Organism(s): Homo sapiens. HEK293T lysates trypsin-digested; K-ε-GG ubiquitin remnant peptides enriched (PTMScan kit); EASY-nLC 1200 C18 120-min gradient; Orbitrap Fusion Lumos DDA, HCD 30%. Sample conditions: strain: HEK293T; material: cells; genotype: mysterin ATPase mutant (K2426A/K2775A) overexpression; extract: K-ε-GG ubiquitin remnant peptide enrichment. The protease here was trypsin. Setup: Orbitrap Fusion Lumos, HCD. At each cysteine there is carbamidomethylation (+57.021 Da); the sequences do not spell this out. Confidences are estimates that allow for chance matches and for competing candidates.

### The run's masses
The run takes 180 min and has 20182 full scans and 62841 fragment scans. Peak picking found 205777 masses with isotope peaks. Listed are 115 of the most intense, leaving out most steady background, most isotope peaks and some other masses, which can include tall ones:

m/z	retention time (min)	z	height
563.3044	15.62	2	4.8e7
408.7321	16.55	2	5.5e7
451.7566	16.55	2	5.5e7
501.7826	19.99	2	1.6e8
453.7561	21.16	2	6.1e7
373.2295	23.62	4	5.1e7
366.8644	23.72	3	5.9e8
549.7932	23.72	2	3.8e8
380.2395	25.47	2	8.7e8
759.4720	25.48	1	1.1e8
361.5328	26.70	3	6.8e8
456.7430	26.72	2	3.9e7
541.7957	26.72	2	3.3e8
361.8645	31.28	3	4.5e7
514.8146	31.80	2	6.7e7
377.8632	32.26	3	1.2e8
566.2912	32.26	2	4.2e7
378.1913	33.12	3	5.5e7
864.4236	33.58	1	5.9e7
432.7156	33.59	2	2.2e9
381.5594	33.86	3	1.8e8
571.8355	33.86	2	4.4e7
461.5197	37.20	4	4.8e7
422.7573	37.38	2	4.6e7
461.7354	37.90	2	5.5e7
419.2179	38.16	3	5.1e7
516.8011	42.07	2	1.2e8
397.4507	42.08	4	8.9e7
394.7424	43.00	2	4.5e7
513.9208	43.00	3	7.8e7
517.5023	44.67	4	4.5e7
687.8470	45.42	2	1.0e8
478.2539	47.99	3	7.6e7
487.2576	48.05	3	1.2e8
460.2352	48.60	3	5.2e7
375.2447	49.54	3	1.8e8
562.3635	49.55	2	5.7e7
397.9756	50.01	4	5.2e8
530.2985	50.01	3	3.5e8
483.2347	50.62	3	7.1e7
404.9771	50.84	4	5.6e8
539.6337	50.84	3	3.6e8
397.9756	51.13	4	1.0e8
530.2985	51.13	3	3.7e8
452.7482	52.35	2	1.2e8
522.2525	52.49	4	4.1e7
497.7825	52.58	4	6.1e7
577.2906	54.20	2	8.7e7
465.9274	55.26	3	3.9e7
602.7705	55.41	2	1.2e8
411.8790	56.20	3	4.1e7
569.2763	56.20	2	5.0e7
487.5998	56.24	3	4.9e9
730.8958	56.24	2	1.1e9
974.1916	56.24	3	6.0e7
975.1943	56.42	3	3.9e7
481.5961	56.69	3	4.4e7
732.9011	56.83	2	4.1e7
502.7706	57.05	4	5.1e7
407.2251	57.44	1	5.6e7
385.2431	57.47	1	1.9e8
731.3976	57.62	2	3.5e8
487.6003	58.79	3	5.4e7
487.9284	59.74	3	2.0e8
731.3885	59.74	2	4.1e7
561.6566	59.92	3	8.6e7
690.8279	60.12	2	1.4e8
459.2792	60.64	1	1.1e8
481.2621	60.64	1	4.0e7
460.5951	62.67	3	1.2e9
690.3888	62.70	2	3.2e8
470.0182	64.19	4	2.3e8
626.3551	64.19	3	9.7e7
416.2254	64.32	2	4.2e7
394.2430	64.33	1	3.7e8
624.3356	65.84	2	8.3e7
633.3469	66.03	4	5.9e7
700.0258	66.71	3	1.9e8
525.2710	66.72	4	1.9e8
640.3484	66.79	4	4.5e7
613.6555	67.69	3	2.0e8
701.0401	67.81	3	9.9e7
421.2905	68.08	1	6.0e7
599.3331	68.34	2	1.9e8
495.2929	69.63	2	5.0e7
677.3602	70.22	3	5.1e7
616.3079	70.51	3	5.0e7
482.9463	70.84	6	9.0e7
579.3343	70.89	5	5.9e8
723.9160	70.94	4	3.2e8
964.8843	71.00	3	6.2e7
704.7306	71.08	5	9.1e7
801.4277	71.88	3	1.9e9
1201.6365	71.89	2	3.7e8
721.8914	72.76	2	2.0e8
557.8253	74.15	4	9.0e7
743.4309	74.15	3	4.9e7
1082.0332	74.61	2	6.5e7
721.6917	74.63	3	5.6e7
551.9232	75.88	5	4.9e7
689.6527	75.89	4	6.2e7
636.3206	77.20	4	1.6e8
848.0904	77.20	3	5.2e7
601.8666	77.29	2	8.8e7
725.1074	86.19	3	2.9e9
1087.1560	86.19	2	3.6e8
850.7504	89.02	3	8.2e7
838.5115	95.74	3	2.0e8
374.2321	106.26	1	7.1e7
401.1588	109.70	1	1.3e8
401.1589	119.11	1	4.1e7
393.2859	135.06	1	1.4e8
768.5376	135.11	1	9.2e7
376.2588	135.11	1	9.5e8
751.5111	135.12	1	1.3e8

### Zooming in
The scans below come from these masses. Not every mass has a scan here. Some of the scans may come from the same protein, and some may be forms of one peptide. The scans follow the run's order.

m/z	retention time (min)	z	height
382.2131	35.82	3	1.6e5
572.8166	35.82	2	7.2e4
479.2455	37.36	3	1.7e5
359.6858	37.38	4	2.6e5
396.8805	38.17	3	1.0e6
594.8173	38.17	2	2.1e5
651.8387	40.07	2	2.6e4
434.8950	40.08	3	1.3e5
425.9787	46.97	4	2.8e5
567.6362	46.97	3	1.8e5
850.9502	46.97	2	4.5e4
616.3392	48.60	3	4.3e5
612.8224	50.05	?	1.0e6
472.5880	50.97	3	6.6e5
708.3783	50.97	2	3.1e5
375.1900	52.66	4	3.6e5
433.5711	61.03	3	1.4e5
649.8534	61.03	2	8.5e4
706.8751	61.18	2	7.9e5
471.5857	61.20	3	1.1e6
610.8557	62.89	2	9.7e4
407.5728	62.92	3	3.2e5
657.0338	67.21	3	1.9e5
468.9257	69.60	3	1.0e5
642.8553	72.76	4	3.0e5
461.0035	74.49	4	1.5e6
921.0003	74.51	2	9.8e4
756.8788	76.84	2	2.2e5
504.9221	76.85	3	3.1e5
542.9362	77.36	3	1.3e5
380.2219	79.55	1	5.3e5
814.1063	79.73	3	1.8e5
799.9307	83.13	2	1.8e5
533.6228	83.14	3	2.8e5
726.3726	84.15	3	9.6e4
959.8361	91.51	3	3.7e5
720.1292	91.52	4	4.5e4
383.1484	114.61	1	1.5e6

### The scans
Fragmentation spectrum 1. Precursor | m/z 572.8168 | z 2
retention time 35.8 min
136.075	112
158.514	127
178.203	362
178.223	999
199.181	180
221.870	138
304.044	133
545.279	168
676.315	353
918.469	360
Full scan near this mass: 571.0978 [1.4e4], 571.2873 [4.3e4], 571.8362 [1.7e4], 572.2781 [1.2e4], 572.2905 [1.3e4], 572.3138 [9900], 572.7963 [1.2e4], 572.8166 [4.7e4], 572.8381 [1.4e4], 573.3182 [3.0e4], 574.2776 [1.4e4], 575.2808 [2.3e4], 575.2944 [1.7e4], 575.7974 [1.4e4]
Call: LLK(+114.04)MQNQR
Estimated confidence: 0.90
Next best: none found
Marked peaks:
y4: 545.28
y5: 676.32
y6: 918.47
a2: 199.18

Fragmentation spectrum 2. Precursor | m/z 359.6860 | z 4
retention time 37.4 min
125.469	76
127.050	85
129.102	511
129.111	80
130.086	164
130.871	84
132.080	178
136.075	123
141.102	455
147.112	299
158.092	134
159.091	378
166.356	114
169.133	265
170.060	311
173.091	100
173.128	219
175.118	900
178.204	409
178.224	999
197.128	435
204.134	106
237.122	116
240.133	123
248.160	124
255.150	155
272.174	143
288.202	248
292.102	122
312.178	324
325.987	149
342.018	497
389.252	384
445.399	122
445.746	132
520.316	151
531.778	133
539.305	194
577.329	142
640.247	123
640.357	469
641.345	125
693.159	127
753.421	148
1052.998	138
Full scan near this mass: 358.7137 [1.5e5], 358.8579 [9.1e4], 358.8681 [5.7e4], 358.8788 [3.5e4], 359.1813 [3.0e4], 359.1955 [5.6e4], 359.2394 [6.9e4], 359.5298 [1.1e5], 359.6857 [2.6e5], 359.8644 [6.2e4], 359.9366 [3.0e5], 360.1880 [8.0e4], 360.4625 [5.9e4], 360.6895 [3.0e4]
Call: K(+114.04)MGDHLTNLHR
Estimated confidence: 0.99
Next best: none found
Marked peaks:
y1: 175.12
y2: 312.18
y4: 539.31
y5: 640.36
y7++: 445.75
y9++: 531.78
y1-NH3: 158.09

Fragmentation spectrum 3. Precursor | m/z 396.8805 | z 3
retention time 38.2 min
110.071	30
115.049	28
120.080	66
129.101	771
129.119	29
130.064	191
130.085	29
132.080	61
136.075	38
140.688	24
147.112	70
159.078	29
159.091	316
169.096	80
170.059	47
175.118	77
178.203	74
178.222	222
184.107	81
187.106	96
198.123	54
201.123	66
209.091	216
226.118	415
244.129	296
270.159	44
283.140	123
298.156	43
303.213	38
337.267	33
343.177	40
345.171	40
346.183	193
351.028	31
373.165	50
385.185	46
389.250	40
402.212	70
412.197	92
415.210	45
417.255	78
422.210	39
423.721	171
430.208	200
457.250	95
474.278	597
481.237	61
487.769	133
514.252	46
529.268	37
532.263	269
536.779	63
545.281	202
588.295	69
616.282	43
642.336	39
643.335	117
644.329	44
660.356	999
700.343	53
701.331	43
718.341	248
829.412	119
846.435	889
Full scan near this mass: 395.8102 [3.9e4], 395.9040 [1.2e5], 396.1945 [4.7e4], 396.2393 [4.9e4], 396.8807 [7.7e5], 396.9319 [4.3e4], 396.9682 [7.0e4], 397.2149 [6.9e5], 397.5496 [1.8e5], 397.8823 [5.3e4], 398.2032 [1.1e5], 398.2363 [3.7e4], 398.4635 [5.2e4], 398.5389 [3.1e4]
Call: VDKWWGNRK
Estimated confidence: 0.99
Next best: none found
Marked peaks:
y1: 147.11
y2: 303.21
y3: 417.26
y4: 474.28
y5: 660.36
y6: 846.44
y6++: 423.72
y7++: 487.77
y8++: 545.28
y1-H2O: 129.10
y1-NH3: 130.09
y4-NH3: 457.25
y5-NH3: 643.34
y6-NH3: 829.41
y6-NH3++: 415.21
a2: 187.11
internal DK: 244.13
internal WW-CO: 345.17
internal WW: 373.17
internal DKW: 430.21
internal WGNR: 514.25
internal DKWW: 616.28
imm. W: 159.09

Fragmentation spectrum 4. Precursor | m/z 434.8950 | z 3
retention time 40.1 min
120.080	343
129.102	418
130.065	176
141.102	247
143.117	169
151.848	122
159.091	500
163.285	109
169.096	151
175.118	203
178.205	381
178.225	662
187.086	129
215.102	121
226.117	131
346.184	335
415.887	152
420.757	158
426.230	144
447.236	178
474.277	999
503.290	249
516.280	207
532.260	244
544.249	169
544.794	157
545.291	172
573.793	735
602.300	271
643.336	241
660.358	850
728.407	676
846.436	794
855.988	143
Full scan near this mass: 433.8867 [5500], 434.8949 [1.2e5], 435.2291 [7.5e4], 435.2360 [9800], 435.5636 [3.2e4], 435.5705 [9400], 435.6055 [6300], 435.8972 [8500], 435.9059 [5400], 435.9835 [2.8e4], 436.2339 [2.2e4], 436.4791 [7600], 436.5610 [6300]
Relative to scan 3, this peptide measures about 114.04 Da heavier. The peaks in common include that scan's y4, y5 and y6. Shifted by that mass, divided by the ion's charge: scan 3's y7++ to 544.79, y8++ to 602.30.
Call: VDK(+114.04)WWGNRK
Estimated confidence: 0.99
Next best: none found
Marked peaks:
y4: 474.28
y5: 660.36
y6: 846.44
y7++: 544.79
y8++: 602.30
b2: 215.10
y1-H2O: 129.10
y5-NH3: 643.34
internal DK(+114.04)W: 544.25
imm. W: 159.09
y7++ isotope: 545.29

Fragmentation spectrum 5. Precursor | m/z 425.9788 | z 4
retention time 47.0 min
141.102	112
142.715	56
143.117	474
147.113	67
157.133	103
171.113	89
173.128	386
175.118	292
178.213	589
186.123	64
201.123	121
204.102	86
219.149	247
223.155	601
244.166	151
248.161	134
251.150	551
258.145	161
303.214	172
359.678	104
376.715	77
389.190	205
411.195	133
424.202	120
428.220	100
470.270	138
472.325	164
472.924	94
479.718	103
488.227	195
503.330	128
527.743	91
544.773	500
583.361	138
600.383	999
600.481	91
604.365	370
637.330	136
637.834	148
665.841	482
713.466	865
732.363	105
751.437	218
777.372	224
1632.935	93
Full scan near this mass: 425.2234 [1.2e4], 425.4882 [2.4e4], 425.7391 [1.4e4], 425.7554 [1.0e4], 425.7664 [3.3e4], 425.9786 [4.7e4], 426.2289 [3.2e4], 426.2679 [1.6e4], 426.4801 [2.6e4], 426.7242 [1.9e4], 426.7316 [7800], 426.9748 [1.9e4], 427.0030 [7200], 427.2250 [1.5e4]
Call: GISIK(+114.04)LQEEERER
Estimated confidence: 0.99
Next best: none found
Marked peaks:
y1: 175.12
y5++: 359.68
y6++: 424.20
y7++: 488.23
y8++: 544.77
y9++: 665.84
b2: 171.11
b3: 258.15
y7-NH3++: 479.72
a2: 143.12

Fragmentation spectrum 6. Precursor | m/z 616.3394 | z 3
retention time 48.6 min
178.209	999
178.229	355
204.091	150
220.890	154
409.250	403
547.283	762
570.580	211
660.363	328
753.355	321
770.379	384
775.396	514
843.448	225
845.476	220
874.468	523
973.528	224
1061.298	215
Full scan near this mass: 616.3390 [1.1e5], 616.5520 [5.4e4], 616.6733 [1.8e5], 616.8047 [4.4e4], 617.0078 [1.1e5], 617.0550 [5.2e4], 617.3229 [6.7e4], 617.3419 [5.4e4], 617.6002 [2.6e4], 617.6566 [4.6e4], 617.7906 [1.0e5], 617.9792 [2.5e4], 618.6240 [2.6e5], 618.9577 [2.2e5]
Call: K(+114.04)TKPYIQVDIGGGQTK
Estimated confidence: 0.55
Next best: KTK(+114.04)PYIQVDIGGGQTK, probability 0.30
Marked peaks under the best match:
y6: 547.28
y7: 660.36
y8: 775.40
y9: 874.47
b6: 845.48
b7: 973.53

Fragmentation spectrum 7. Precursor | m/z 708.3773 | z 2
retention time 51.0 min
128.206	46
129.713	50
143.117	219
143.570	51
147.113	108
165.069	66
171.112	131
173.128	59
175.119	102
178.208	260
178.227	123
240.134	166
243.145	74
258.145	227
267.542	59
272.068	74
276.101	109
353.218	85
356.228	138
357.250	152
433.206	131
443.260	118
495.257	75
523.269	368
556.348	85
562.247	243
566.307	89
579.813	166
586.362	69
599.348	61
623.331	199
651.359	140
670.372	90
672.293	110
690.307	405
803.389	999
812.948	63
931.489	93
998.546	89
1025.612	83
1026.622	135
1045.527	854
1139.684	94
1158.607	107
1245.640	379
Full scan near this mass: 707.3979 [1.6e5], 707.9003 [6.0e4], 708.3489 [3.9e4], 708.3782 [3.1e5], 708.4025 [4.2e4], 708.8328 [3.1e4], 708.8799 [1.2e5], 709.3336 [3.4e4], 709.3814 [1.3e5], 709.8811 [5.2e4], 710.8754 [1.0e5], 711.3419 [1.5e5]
Relative to scan 5, the neutral mass is about 285.15 Da lighter. Shared peaks include that scan's b2, b3 and y1. Shifted by that mass, divided by the ion's charge: scan 5's y9++ to 523.27 (y7++ here).
Call: GISIK(+114.04)LQEEER
Estimated confidence: 0.99
Next best: none found
Marked peaks:
y1: 175.12
y3: 433.21
y4: 562.25
y5: 690.31
y6: 803.39
y7: 1045.53
y7++: 523.27
y8: 1158.61
y8++: 579.81
y9: 1245.64
y9++: 623.33
b2: 171.11
b3: 258.15
y5-H2O: 672.29
b3-H2O: 240.13
b4-H2O: 353.22
a2: 143.12
internal IK(+114.04): 356.23
internal SIK(+114.04): 443.26
internal ISIK(+114.04): 556.35

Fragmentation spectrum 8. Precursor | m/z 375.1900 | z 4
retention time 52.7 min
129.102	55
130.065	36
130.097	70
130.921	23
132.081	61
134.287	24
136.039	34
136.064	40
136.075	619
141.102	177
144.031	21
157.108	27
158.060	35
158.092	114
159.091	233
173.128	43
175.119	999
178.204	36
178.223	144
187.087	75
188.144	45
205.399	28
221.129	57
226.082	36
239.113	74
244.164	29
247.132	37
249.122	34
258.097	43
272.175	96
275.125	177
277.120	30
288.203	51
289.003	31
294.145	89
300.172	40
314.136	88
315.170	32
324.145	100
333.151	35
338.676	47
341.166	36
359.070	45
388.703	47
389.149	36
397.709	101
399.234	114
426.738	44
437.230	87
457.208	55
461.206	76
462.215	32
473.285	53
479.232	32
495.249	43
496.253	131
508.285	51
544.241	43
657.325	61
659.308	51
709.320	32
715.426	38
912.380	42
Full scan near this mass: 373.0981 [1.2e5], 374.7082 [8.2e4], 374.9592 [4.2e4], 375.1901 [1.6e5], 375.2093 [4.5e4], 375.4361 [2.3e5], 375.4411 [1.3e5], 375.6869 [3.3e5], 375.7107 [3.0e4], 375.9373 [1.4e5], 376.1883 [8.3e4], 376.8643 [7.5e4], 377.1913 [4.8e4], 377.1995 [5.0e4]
Call: unassigned

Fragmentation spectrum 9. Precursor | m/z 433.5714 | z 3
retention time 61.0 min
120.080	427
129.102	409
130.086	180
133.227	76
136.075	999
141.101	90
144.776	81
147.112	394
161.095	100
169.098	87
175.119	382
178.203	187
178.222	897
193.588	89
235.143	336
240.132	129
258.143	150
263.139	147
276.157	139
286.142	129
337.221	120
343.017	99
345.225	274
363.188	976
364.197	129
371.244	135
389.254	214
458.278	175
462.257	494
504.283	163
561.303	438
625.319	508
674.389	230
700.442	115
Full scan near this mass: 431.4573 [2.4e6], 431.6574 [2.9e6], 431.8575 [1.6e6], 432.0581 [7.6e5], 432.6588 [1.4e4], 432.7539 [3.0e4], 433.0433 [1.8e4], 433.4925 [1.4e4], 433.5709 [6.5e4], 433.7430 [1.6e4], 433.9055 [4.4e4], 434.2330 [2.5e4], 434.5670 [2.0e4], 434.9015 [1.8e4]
Call: KFLDGIYVSEK
Estimated confidence: 0.99
Next best: none found
Marked peaks:
y1: 147.11
y2: 276.16
y3: 363.19
y4: 462.26
y5: 625.32
b3: 389.25
b4: 504.28
b5: 561.30
b6: 674.39
y1-H2O: 129.10
y1-NH3: 130.09
y2-H2O: 258.14
b3-H2O: 371.24
internal YV-CO: 235.14
internal YV: 263.14
internal LDG: 286.14
imm. F: 120.08
imm. Y: 136.08

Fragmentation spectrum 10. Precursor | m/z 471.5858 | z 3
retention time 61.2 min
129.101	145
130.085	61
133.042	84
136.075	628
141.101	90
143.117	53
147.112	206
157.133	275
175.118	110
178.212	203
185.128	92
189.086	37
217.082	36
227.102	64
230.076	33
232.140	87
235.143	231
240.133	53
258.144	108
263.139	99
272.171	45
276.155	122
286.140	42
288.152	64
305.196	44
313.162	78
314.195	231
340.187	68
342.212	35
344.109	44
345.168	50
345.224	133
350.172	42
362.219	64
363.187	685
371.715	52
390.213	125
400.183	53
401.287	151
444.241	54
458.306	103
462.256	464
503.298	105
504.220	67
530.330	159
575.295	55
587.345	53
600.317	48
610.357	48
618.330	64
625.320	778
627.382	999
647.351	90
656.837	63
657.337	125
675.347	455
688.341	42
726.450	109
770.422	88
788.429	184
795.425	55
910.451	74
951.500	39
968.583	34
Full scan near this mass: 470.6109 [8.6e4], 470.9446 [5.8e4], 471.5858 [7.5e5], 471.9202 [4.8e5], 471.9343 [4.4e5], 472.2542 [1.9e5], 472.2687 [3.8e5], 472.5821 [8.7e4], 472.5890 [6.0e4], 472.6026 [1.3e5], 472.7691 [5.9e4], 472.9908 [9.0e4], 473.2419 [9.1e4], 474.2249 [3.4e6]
Against scan 9, this peptide measures about 114.04 Da heavier. The peaks in common include scan 9's y1, y2, y3, y4 and y5. Shifted by that mass: that scan's b3 to 503.30, b4 to 618.33, b5 to 675.35, b6 to 788.43.
Call: K(+114.04)FLDGIYVSEK
Estimated confidence: 0.99
Next best: none found
Marked peaks:
y1: 147.11
y2: 276.16
y3: 363.19
y4: 462.26
y5: 625.32
y5++: 313.16
y7: 795.43
y8: 910.45
b2: 390.21
b3: 503.30
b4: 618.33
b5: 675.35
b6: 788.43
b7: 951.50
y1-H2O: 129.10
y1-NH3: 130.09
y2-H2O: 258.14
y4-H2O: 444.24
b4-H2O: 600.32
b5-H2O: 657.34
b6-H2O: 770.42
a2: 362.22
a5: 647.35
internal SE-CO: 189.09
internal SE: 217.08
internal YV-CO: 235.14
internal YV: 263.14
internal LDG: 286.14
internal YVS: 350.17
imm. Y: 136.08

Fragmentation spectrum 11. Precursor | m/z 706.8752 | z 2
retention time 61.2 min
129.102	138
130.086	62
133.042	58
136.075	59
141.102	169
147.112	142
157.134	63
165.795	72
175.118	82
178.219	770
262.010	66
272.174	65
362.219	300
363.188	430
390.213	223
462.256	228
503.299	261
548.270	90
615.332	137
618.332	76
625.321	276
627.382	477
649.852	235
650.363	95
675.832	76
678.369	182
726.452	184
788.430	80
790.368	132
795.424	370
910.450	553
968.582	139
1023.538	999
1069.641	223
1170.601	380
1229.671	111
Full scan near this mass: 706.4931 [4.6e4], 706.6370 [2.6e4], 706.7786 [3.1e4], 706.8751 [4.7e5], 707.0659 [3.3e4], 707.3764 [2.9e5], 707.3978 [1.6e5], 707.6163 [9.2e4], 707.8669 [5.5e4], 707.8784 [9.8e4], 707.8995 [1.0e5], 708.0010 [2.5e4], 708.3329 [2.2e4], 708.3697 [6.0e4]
The same neutral mass as scan 10, at another charge and at about the same time. Shared peaks include that scan's b4, b6, y1, y3, y4, y5, y7 and y8.
Call: K(+114.04)FLDGIYVSEK
Estimated confidence: 0.99
Next best: none found
Marked peaks:
y1: 147.11
y3: 363.19
y4: 462.26
y5: 625.32
y7: 795.42
y8: 910.45
y9: 1023.54
y10: 1170.60
b2: 390.21
b3: 503.30
b4: 618.33
b6: 788.43
y1-H2O: 129.10
y1-NH3: 130.09
a2: 362.22
imm. Y: 136.08

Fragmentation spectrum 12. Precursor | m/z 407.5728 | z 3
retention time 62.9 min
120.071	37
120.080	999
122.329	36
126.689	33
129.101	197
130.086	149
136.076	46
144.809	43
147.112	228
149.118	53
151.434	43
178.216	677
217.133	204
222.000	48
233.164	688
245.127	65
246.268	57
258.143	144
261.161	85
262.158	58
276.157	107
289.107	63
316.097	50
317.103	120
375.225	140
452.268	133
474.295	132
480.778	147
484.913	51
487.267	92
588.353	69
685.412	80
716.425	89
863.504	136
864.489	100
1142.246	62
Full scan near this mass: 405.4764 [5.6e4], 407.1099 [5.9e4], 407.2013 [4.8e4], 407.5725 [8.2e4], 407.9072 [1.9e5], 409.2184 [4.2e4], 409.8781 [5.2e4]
Call: FLPFK(+114.04)VVEK
Estimated confidence: 0.99
Next best: none found
Marked peaks:
y1: 147.11
y2: 276.16
y3: 375.23
y4: 474.30
y5: 716.43
y6: 863.50
y7++: 480.78
b2: 261.16
y1-H2O: 129.10
y1-NH3: 130.09
y2-H2O: 258.14
b4-H2O: 487.27
a2: 233.16
internal PF-CO: 217.13
internal PF: 245.13
internal FK(+114.04)VV: 588.35
imm. F: 120.08

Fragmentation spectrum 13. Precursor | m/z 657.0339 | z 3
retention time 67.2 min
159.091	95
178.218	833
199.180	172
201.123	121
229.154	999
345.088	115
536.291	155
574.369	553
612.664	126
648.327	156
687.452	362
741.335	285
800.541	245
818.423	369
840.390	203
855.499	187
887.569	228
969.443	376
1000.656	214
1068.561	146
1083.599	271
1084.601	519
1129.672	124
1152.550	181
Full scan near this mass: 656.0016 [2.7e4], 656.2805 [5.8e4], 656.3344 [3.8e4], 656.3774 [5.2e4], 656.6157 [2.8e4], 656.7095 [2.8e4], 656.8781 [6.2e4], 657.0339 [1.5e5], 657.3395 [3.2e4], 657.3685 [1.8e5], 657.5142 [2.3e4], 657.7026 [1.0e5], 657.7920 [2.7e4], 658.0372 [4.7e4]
Call: DFNHINVELSLLGK(+114.04)KK
Estimated confidence: 0.45
Next best: DFNHINVELSLLGKK(+114.04)K, probability 0.40
Marked peaks under the best match:
y4: 574.37
y5: 687.45
y6: 800.54
y7: 887.57
y8: 1000.66
b6: 741.34
b8: 969.44

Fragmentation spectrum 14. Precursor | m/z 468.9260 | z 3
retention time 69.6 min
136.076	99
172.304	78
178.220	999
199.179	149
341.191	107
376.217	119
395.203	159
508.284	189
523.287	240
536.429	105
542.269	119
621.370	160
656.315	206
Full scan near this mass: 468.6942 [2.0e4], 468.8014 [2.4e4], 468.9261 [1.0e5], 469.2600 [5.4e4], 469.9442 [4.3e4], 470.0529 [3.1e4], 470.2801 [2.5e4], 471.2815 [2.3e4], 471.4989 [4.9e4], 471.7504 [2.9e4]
Call: SHAVFNIIFTQK
Estimated confidence: 0.90
Next best: none found
Marked peaks:
y3: 376.22
y4: 523.29
b4: 395.20
b5: 542.27
b6: 656.32

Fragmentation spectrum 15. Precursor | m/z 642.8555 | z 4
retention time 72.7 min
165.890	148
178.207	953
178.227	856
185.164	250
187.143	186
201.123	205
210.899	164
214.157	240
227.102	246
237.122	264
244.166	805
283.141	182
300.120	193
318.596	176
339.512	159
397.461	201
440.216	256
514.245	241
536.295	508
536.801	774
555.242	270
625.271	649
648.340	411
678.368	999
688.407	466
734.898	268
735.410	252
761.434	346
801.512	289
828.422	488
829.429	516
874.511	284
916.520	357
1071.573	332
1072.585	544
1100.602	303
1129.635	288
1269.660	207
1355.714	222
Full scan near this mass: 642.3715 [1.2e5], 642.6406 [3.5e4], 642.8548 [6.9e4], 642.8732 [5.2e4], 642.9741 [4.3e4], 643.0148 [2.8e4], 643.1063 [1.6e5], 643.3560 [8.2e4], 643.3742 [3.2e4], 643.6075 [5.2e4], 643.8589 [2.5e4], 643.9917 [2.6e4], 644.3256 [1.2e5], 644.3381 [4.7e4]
Call: KTILSNQTVDIPENVDITLK(+114.04)GR
Estimated confidence: 0.60
Next best: none found
Marked peaks:
y5: 688.41
y7: 916.52
y9: 1129.64
y11: 1355.71
y11++: 678.37
y12++: 734.90
b10: 1100.60
internal PENV: 440.22
internal PENVD: 555.24

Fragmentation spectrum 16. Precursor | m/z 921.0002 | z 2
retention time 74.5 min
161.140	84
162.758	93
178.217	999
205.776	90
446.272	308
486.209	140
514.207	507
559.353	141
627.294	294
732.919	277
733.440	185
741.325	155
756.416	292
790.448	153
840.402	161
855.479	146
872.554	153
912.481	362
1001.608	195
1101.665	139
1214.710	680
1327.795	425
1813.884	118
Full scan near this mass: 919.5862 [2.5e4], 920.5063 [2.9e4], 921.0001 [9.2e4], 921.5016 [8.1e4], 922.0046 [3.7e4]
Call: DFNHINVELSLLGK(+114.04)K
Estimated confidence: 0.95
Next best: none found
Marked peaks:
y3: 446.27
y4: 559.35
y7: 872.55
y8: 1001.61
y10: 1214.71
y11: 1327.80
y12++: 732.92
b4: 514.21
b5: 627.29
b6: 741.33
b7: 840.40
a4: 486.21
prec-NH3++: 912.48

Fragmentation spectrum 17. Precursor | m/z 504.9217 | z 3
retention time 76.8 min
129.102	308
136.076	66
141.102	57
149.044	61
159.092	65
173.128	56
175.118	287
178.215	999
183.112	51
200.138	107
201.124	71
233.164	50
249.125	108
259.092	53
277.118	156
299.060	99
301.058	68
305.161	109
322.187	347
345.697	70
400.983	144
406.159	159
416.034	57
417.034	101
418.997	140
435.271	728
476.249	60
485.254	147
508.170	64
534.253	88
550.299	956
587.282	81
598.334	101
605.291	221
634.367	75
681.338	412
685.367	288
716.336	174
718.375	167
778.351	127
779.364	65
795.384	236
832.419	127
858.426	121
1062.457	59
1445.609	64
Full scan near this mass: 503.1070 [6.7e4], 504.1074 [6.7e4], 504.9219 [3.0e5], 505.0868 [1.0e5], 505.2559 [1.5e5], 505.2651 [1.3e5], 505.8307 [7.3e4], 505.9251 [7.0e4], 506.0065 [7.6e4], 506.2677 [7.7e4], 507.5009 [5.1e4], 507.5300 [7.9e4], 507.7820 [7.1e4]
Call: AKFEELNMDLFR
Estimated confidence: 0.99
Next best: none found
Marked peaks:
y1: 175.12
y2: 322.19
y3: 435.27
y4: 550.30
y5: 681.34
y6: 795.38
b2: 200.14
b4: 476.25
b5: 605.29
b6: 718.38
b7: 832.42
y2-NH3: 305.16
y6-NH3: 778.35
b2-NH3: 183.11
b5-H2O: 587.28
internal FE-CO: 249.13
internal EE: 259.09
internal FE: 277.12
internal FEE: 406.16
internal KFEE: 534.25

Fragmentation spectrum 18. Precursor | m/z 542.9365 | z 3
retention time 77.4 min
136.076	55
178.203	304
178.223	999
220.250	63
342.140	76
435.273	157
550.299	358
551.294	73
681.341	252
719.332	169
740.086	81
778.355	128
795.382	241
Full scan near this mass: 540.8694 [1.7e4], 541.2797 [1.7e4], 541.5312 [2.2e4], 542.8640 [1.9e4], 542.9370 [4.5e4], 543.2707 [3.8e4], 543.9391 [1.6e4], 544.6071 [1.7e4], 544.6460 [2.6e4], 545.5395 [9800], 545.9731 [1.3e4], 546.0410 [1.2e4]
Relative to scan 17, this peptide measures about 114.04 Da heavier. Recurring here: scan 17's y3, y4, y5 and y6. Shifted by that mass: scan 17's b5 to 719.33.
Call: AK(+114.04)FEELNMDLFR
Estimated confidence: 0.90
Next best: none found
Marked peaks:
y3: 435.27
y4: 550.30
y5: 681.34
y6: 795.38
b5: 719.33
y6-NH3: 778.36

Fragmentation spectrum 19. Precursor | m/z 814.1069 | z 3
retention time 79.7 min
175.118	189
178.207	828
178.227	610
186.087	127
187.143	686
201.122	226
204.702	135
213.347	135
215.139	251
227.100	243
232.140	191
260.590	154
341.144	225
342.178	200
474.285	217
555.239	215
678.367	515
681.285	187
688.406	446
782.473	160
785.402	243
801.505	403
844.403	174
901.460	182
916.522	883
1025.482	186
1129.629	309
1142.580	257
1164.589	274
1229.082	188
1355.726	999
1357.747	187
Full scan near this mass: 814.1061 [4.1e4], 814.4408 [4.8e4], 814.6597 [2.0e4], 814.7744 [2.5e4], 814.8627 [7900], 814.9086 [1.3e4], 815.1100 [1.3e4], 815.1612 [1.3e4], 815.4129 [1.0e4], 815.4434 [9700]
Call: TILSNQTVDIPENVDITLK(+114.04)GR
Estimated confidence: 0.90
Next best: none found
Marked peaks:
y1: 175.12
y2: 232.14
y5: 688.41
y7: 916.52
y9: 1129.63
y11: 1355.73
y11++: 678.37
b2: 215.14
a2: 187.14
internal LS: 201.12
internal PE: 227.10
internal PEN: 341.14
internal PENVD: 555.24

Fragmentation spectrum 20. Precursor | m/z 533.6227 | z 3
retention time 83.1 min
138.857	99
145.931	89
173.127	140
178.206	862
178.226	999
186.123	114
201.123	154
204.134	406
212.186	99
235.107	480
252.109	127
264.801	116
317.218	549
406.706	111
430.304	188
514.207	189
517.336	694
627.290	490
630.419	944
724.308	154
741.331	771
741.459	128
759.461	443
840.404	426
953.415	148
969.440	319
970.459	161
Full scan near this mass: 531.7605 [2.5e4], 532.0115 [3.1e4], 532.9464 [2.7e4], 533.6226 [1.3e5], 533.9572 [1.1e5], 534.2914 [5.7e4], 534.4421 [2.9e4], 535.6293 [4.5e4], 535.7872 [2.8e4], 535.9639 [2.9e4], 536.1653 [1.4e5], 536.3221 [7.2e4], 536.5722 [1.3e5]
Relative to scan 16, the neutral mass is about 242.14 Da lighter. Shared peaks include that scan's b4, b5, b6 and b7. Moved by the same mass: that scan's y3 to 204.13 (y2 here), y4 to 317.22 (y3 here), y7 to 630.42 (y6 here), y8 to 759.46 (y7 here).
Call: DFNHINVELSLLGK
Estimated confidence: 0.99
Next best: none found
Marked peaks:
y2: 204.13
y3: 317.22
y4: 430.30
y5: 517.34
y6: 630.42
y7: 759.46
b4: 514.21
b5: 627.29
b6: 741.33
b7: 840.40
b8: 969.44
y2-H2O: 186.12
y7-H2O: 741.46
b6-NH3: 724.31
a2: 235.11
internal LS-CO: 173.13
internal LS: 201.12
internal NH: 252.11

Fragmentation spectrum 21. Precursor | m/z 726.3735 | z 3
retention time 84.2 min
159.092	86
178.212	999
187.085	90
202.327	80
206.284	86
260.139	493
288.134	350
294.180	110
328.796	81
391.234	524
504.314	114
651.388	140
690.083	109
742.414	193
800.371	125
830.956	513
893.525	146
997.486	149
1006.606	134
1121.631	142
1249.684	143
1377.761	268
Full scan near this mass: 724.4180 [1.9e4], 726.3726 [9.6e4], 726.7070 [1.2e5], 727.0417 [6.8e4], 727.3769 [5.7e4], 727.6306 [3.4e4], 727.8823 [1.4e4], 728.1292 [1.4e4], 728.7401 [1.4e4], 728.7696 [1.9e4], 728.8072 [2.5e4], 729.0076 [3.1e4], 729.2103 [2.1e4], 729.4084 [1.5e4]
Call: TWNDPSVQQDIK(+114.04)FLPFK
Estimated confidence: 0.99
Next best: none found
Marked peaks:
y2: 294.18
y3: 391.23
y4: 504.31
y5: 651.39
y6: 893.53
y7: 1006.61
y8: 1121.63
y9: 1249.68
y10: 1377.76
y13++: 830.96
b2: 288.13
b7: 800.37
a2: 260.14
imm. W: 159.09

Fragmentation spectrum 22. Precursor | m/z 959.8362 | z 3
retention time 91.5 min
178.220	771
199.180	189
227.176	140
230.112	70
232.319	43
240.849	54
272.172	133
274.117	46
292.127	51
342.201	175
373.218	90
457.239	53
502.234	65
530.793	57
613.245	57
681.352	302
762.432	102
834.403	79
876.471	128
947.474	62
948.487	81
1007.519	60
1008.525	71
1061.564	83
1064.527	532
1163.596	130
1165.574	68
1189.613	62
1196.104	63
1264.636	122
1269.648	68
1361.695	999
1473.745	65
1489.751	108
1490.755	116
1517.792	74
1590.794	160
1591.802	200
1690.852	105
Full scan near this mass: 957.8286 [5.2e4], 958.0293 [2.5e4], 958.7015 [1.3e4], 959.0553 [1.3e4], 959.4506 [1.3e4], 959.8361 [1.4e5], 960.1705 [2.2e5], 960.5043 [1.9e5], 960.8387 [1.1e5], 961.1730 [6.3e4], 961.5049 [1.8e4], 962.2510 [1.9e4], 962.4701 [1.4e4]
Call: LLDFGSLSNLQVTQPTVGMNFK(+114.04)TPR
Estimated confidence: 0.99
Next best: none found
Marked peaks:
y2: 272.17
y3: 373.22
y5: 762.43
y6: 876.47
y7: 1007.52
y8: 1064.53
y9: 1163.60
y10: 1264.64
y11: 1361.70
y11++: 681.35
y12: 1489.75
y13: 1590.79
b2: 227.18
b3: 342.20
b9: 947.47
a2: 199.18
internal TQ: 230.11
internal FGS-H2O: 274.12
internal FGS: 292.13
internal QVTQ: 457.24
y7 isotope: 1008.53
y12 isotope: 1490.76
y13 isotope: 1591.80

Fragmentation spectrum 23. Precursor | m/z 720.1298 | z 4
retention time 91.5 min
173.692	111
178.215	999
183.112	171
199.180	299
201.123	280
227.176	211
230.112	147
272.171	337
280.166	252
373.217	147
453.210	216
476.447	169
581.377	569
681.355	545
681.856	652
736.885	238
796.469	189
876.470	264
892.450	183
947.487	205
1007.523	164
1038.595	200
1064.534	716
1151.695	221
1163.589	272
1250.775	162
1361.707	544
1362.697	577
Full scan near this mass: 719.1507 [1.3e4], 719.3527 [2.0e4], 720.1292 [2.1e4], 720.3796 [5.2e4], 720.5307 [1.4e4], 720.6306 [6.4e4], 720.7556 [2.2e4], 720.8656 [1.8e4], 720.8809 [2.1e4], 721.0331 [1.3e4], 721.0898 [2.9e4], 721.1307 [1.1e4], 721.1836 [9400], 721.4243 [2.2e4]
The same neutral mass as scan 22, in a different charge state and at about the same time. Shared peaks include that scan's y2, y3, y6, y7, y8, y9, y11 and y11++.
Call: LLDFGSLSNLQVTQPTVGMNFK(+114.04)TPR
Estimated confidence: 0.90
Next best: none found
Marked peaks:
y2: 272.17
y3: 373.22
y6: 876.47
y7: 1007.52
y8: 1064.53
y9: 1163.59
y11: 1361.71
y11++: 681.36
b2: 227.18
b9: 947.49
a2: 199.18
internal SL-H2O: 183.11
internal SL: 201.12
internal TQ: 230.11
y11++ isotope: 681.86

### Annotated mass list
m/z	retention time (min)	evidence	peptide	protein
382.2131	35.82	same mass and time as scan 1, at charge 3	LLK(+114.04)MQNQR	FTL
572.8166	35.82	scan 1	LLK(+114.04)MQNQR	FTL
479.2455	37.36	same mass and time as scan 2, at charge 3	K(+114.04)MGDHLTNLHR	FTL
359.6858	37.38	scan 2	K(+114.04)MGDHLTNLHR	FTL
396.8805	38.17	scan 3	VDKWWGNRK	RPL9
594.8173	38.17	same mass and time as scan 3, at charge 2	VDKWWGNRK	RPL9
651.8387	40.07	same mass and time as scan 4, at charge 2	VDK(+114.04)WWGNRK	RPL9
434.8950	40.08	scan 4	VDK(+114.04)WWGNRK	RPL9
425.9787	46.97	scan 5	GISIK(+114.04)LQEEERER	RPS17
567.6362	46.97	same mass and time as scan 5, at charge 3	GISIK(+114.04)LQEEERER	RPS17
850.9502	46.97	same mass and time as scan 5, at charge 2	GISIK(+114.04)LQEEERER	RPS17
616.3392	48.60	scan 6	K(+114.04)TKPYIQVDIGGGQTK (site uncertain)	HSPA5
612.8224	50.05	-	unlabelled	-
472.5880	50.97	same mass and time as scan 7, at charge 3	GISIK(+114.04)LQEEER	RPS17
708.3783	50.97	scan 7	GISIK(+114.04)LQEEER	RPS17
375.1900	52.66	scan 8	unlabelled	-
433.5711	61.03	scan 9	KFLDGIYVSEK	RPL9
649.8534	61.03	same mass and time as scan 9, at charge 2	KFLDGIYVSEK	RPL9
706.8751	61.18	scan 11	K(+114.04)FLDGIYVSEK	RPL9
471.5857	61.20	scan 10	K(+114.04)FLDGIYVSEK	RPL9
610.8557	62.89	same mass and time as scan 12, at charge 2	FLPFK(+114.04)VVEK	HSPA5
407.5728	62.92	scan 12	FLPFK(+114.04)VVEK	HSPA5
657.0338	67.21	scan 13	DFNHINVELSLLGK(+114.04)KK (site uncertain)	RPL9
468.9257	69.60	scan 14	SHAVFNIIFTQK	KIF1A
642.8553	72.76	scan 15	KTILSNQTVDIPENVDITLK(+114.04)GR (uncertain)	RPL9, if the peptide is right
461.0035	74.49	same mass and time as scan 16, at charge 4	DFNHINVELSLLGK(+114.04)K	RPL9
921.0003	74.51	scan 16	DFNHINVELSLLGK(+114.04)K	RPL9
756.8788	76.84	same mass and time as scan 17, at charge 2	AKFEELNMDLFR	HSPA5
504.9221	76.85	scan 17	AKFEELNMDLFR	HSPA5
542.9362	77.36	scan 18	AK(+114.04)FEELNMDLFR	HSPA5
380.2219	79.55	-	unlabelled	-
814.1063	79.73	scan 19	TILSNQTVDIPENVDITLK(+114.04)GR	RPL9
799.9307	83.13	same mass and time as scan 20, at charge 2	DFNHINVELSLLGK	RPL9
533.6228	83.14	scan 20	DFNHINVELSLLGK	RPL9
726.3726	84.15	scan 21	TWNDPSVQQDIK(+114.04)FLPFK	HSPA5
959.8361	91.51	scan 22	LLDFGSLSNLQVTQPTVGMNFK(+114.04)TPR	RPS17
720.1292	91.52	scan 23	LLDFGSLSNLQVTQPTVGMNFK(+114.04)TPR	RPS17
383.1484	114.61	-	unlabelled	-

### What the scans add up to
- Scans 1 and 2: 2 peptides of Ferritin light chain (FTL, P02792). These scans cover residues 66-73 and 144-154 of its 175 residues.
- Scans 3, 4, 9, 10, 11, 13, 16, 19 and 20: 6 peptides of Large ribosomal subunit protein uL6 (RPL9, P32969). These scans cover residues 3-23, 37-52, 57-65 and 174-184 of its 192 residues. Scan 15 may belong here too.
- Scans 5, 7, 22 and 23: 3 peptides of Small ribosomal subunit protein eS17 (RPS17, P08708). These scans cover residues 68-80 and 108-132 of its 135 residues.
- Scans 6, 12, 17, 18 and 21: 4 peptides of Endoplasmic reticulum chaperone BiP (HSPA5, P11021). These scans cover residues 102-138 and 325-336 of its 654 residues.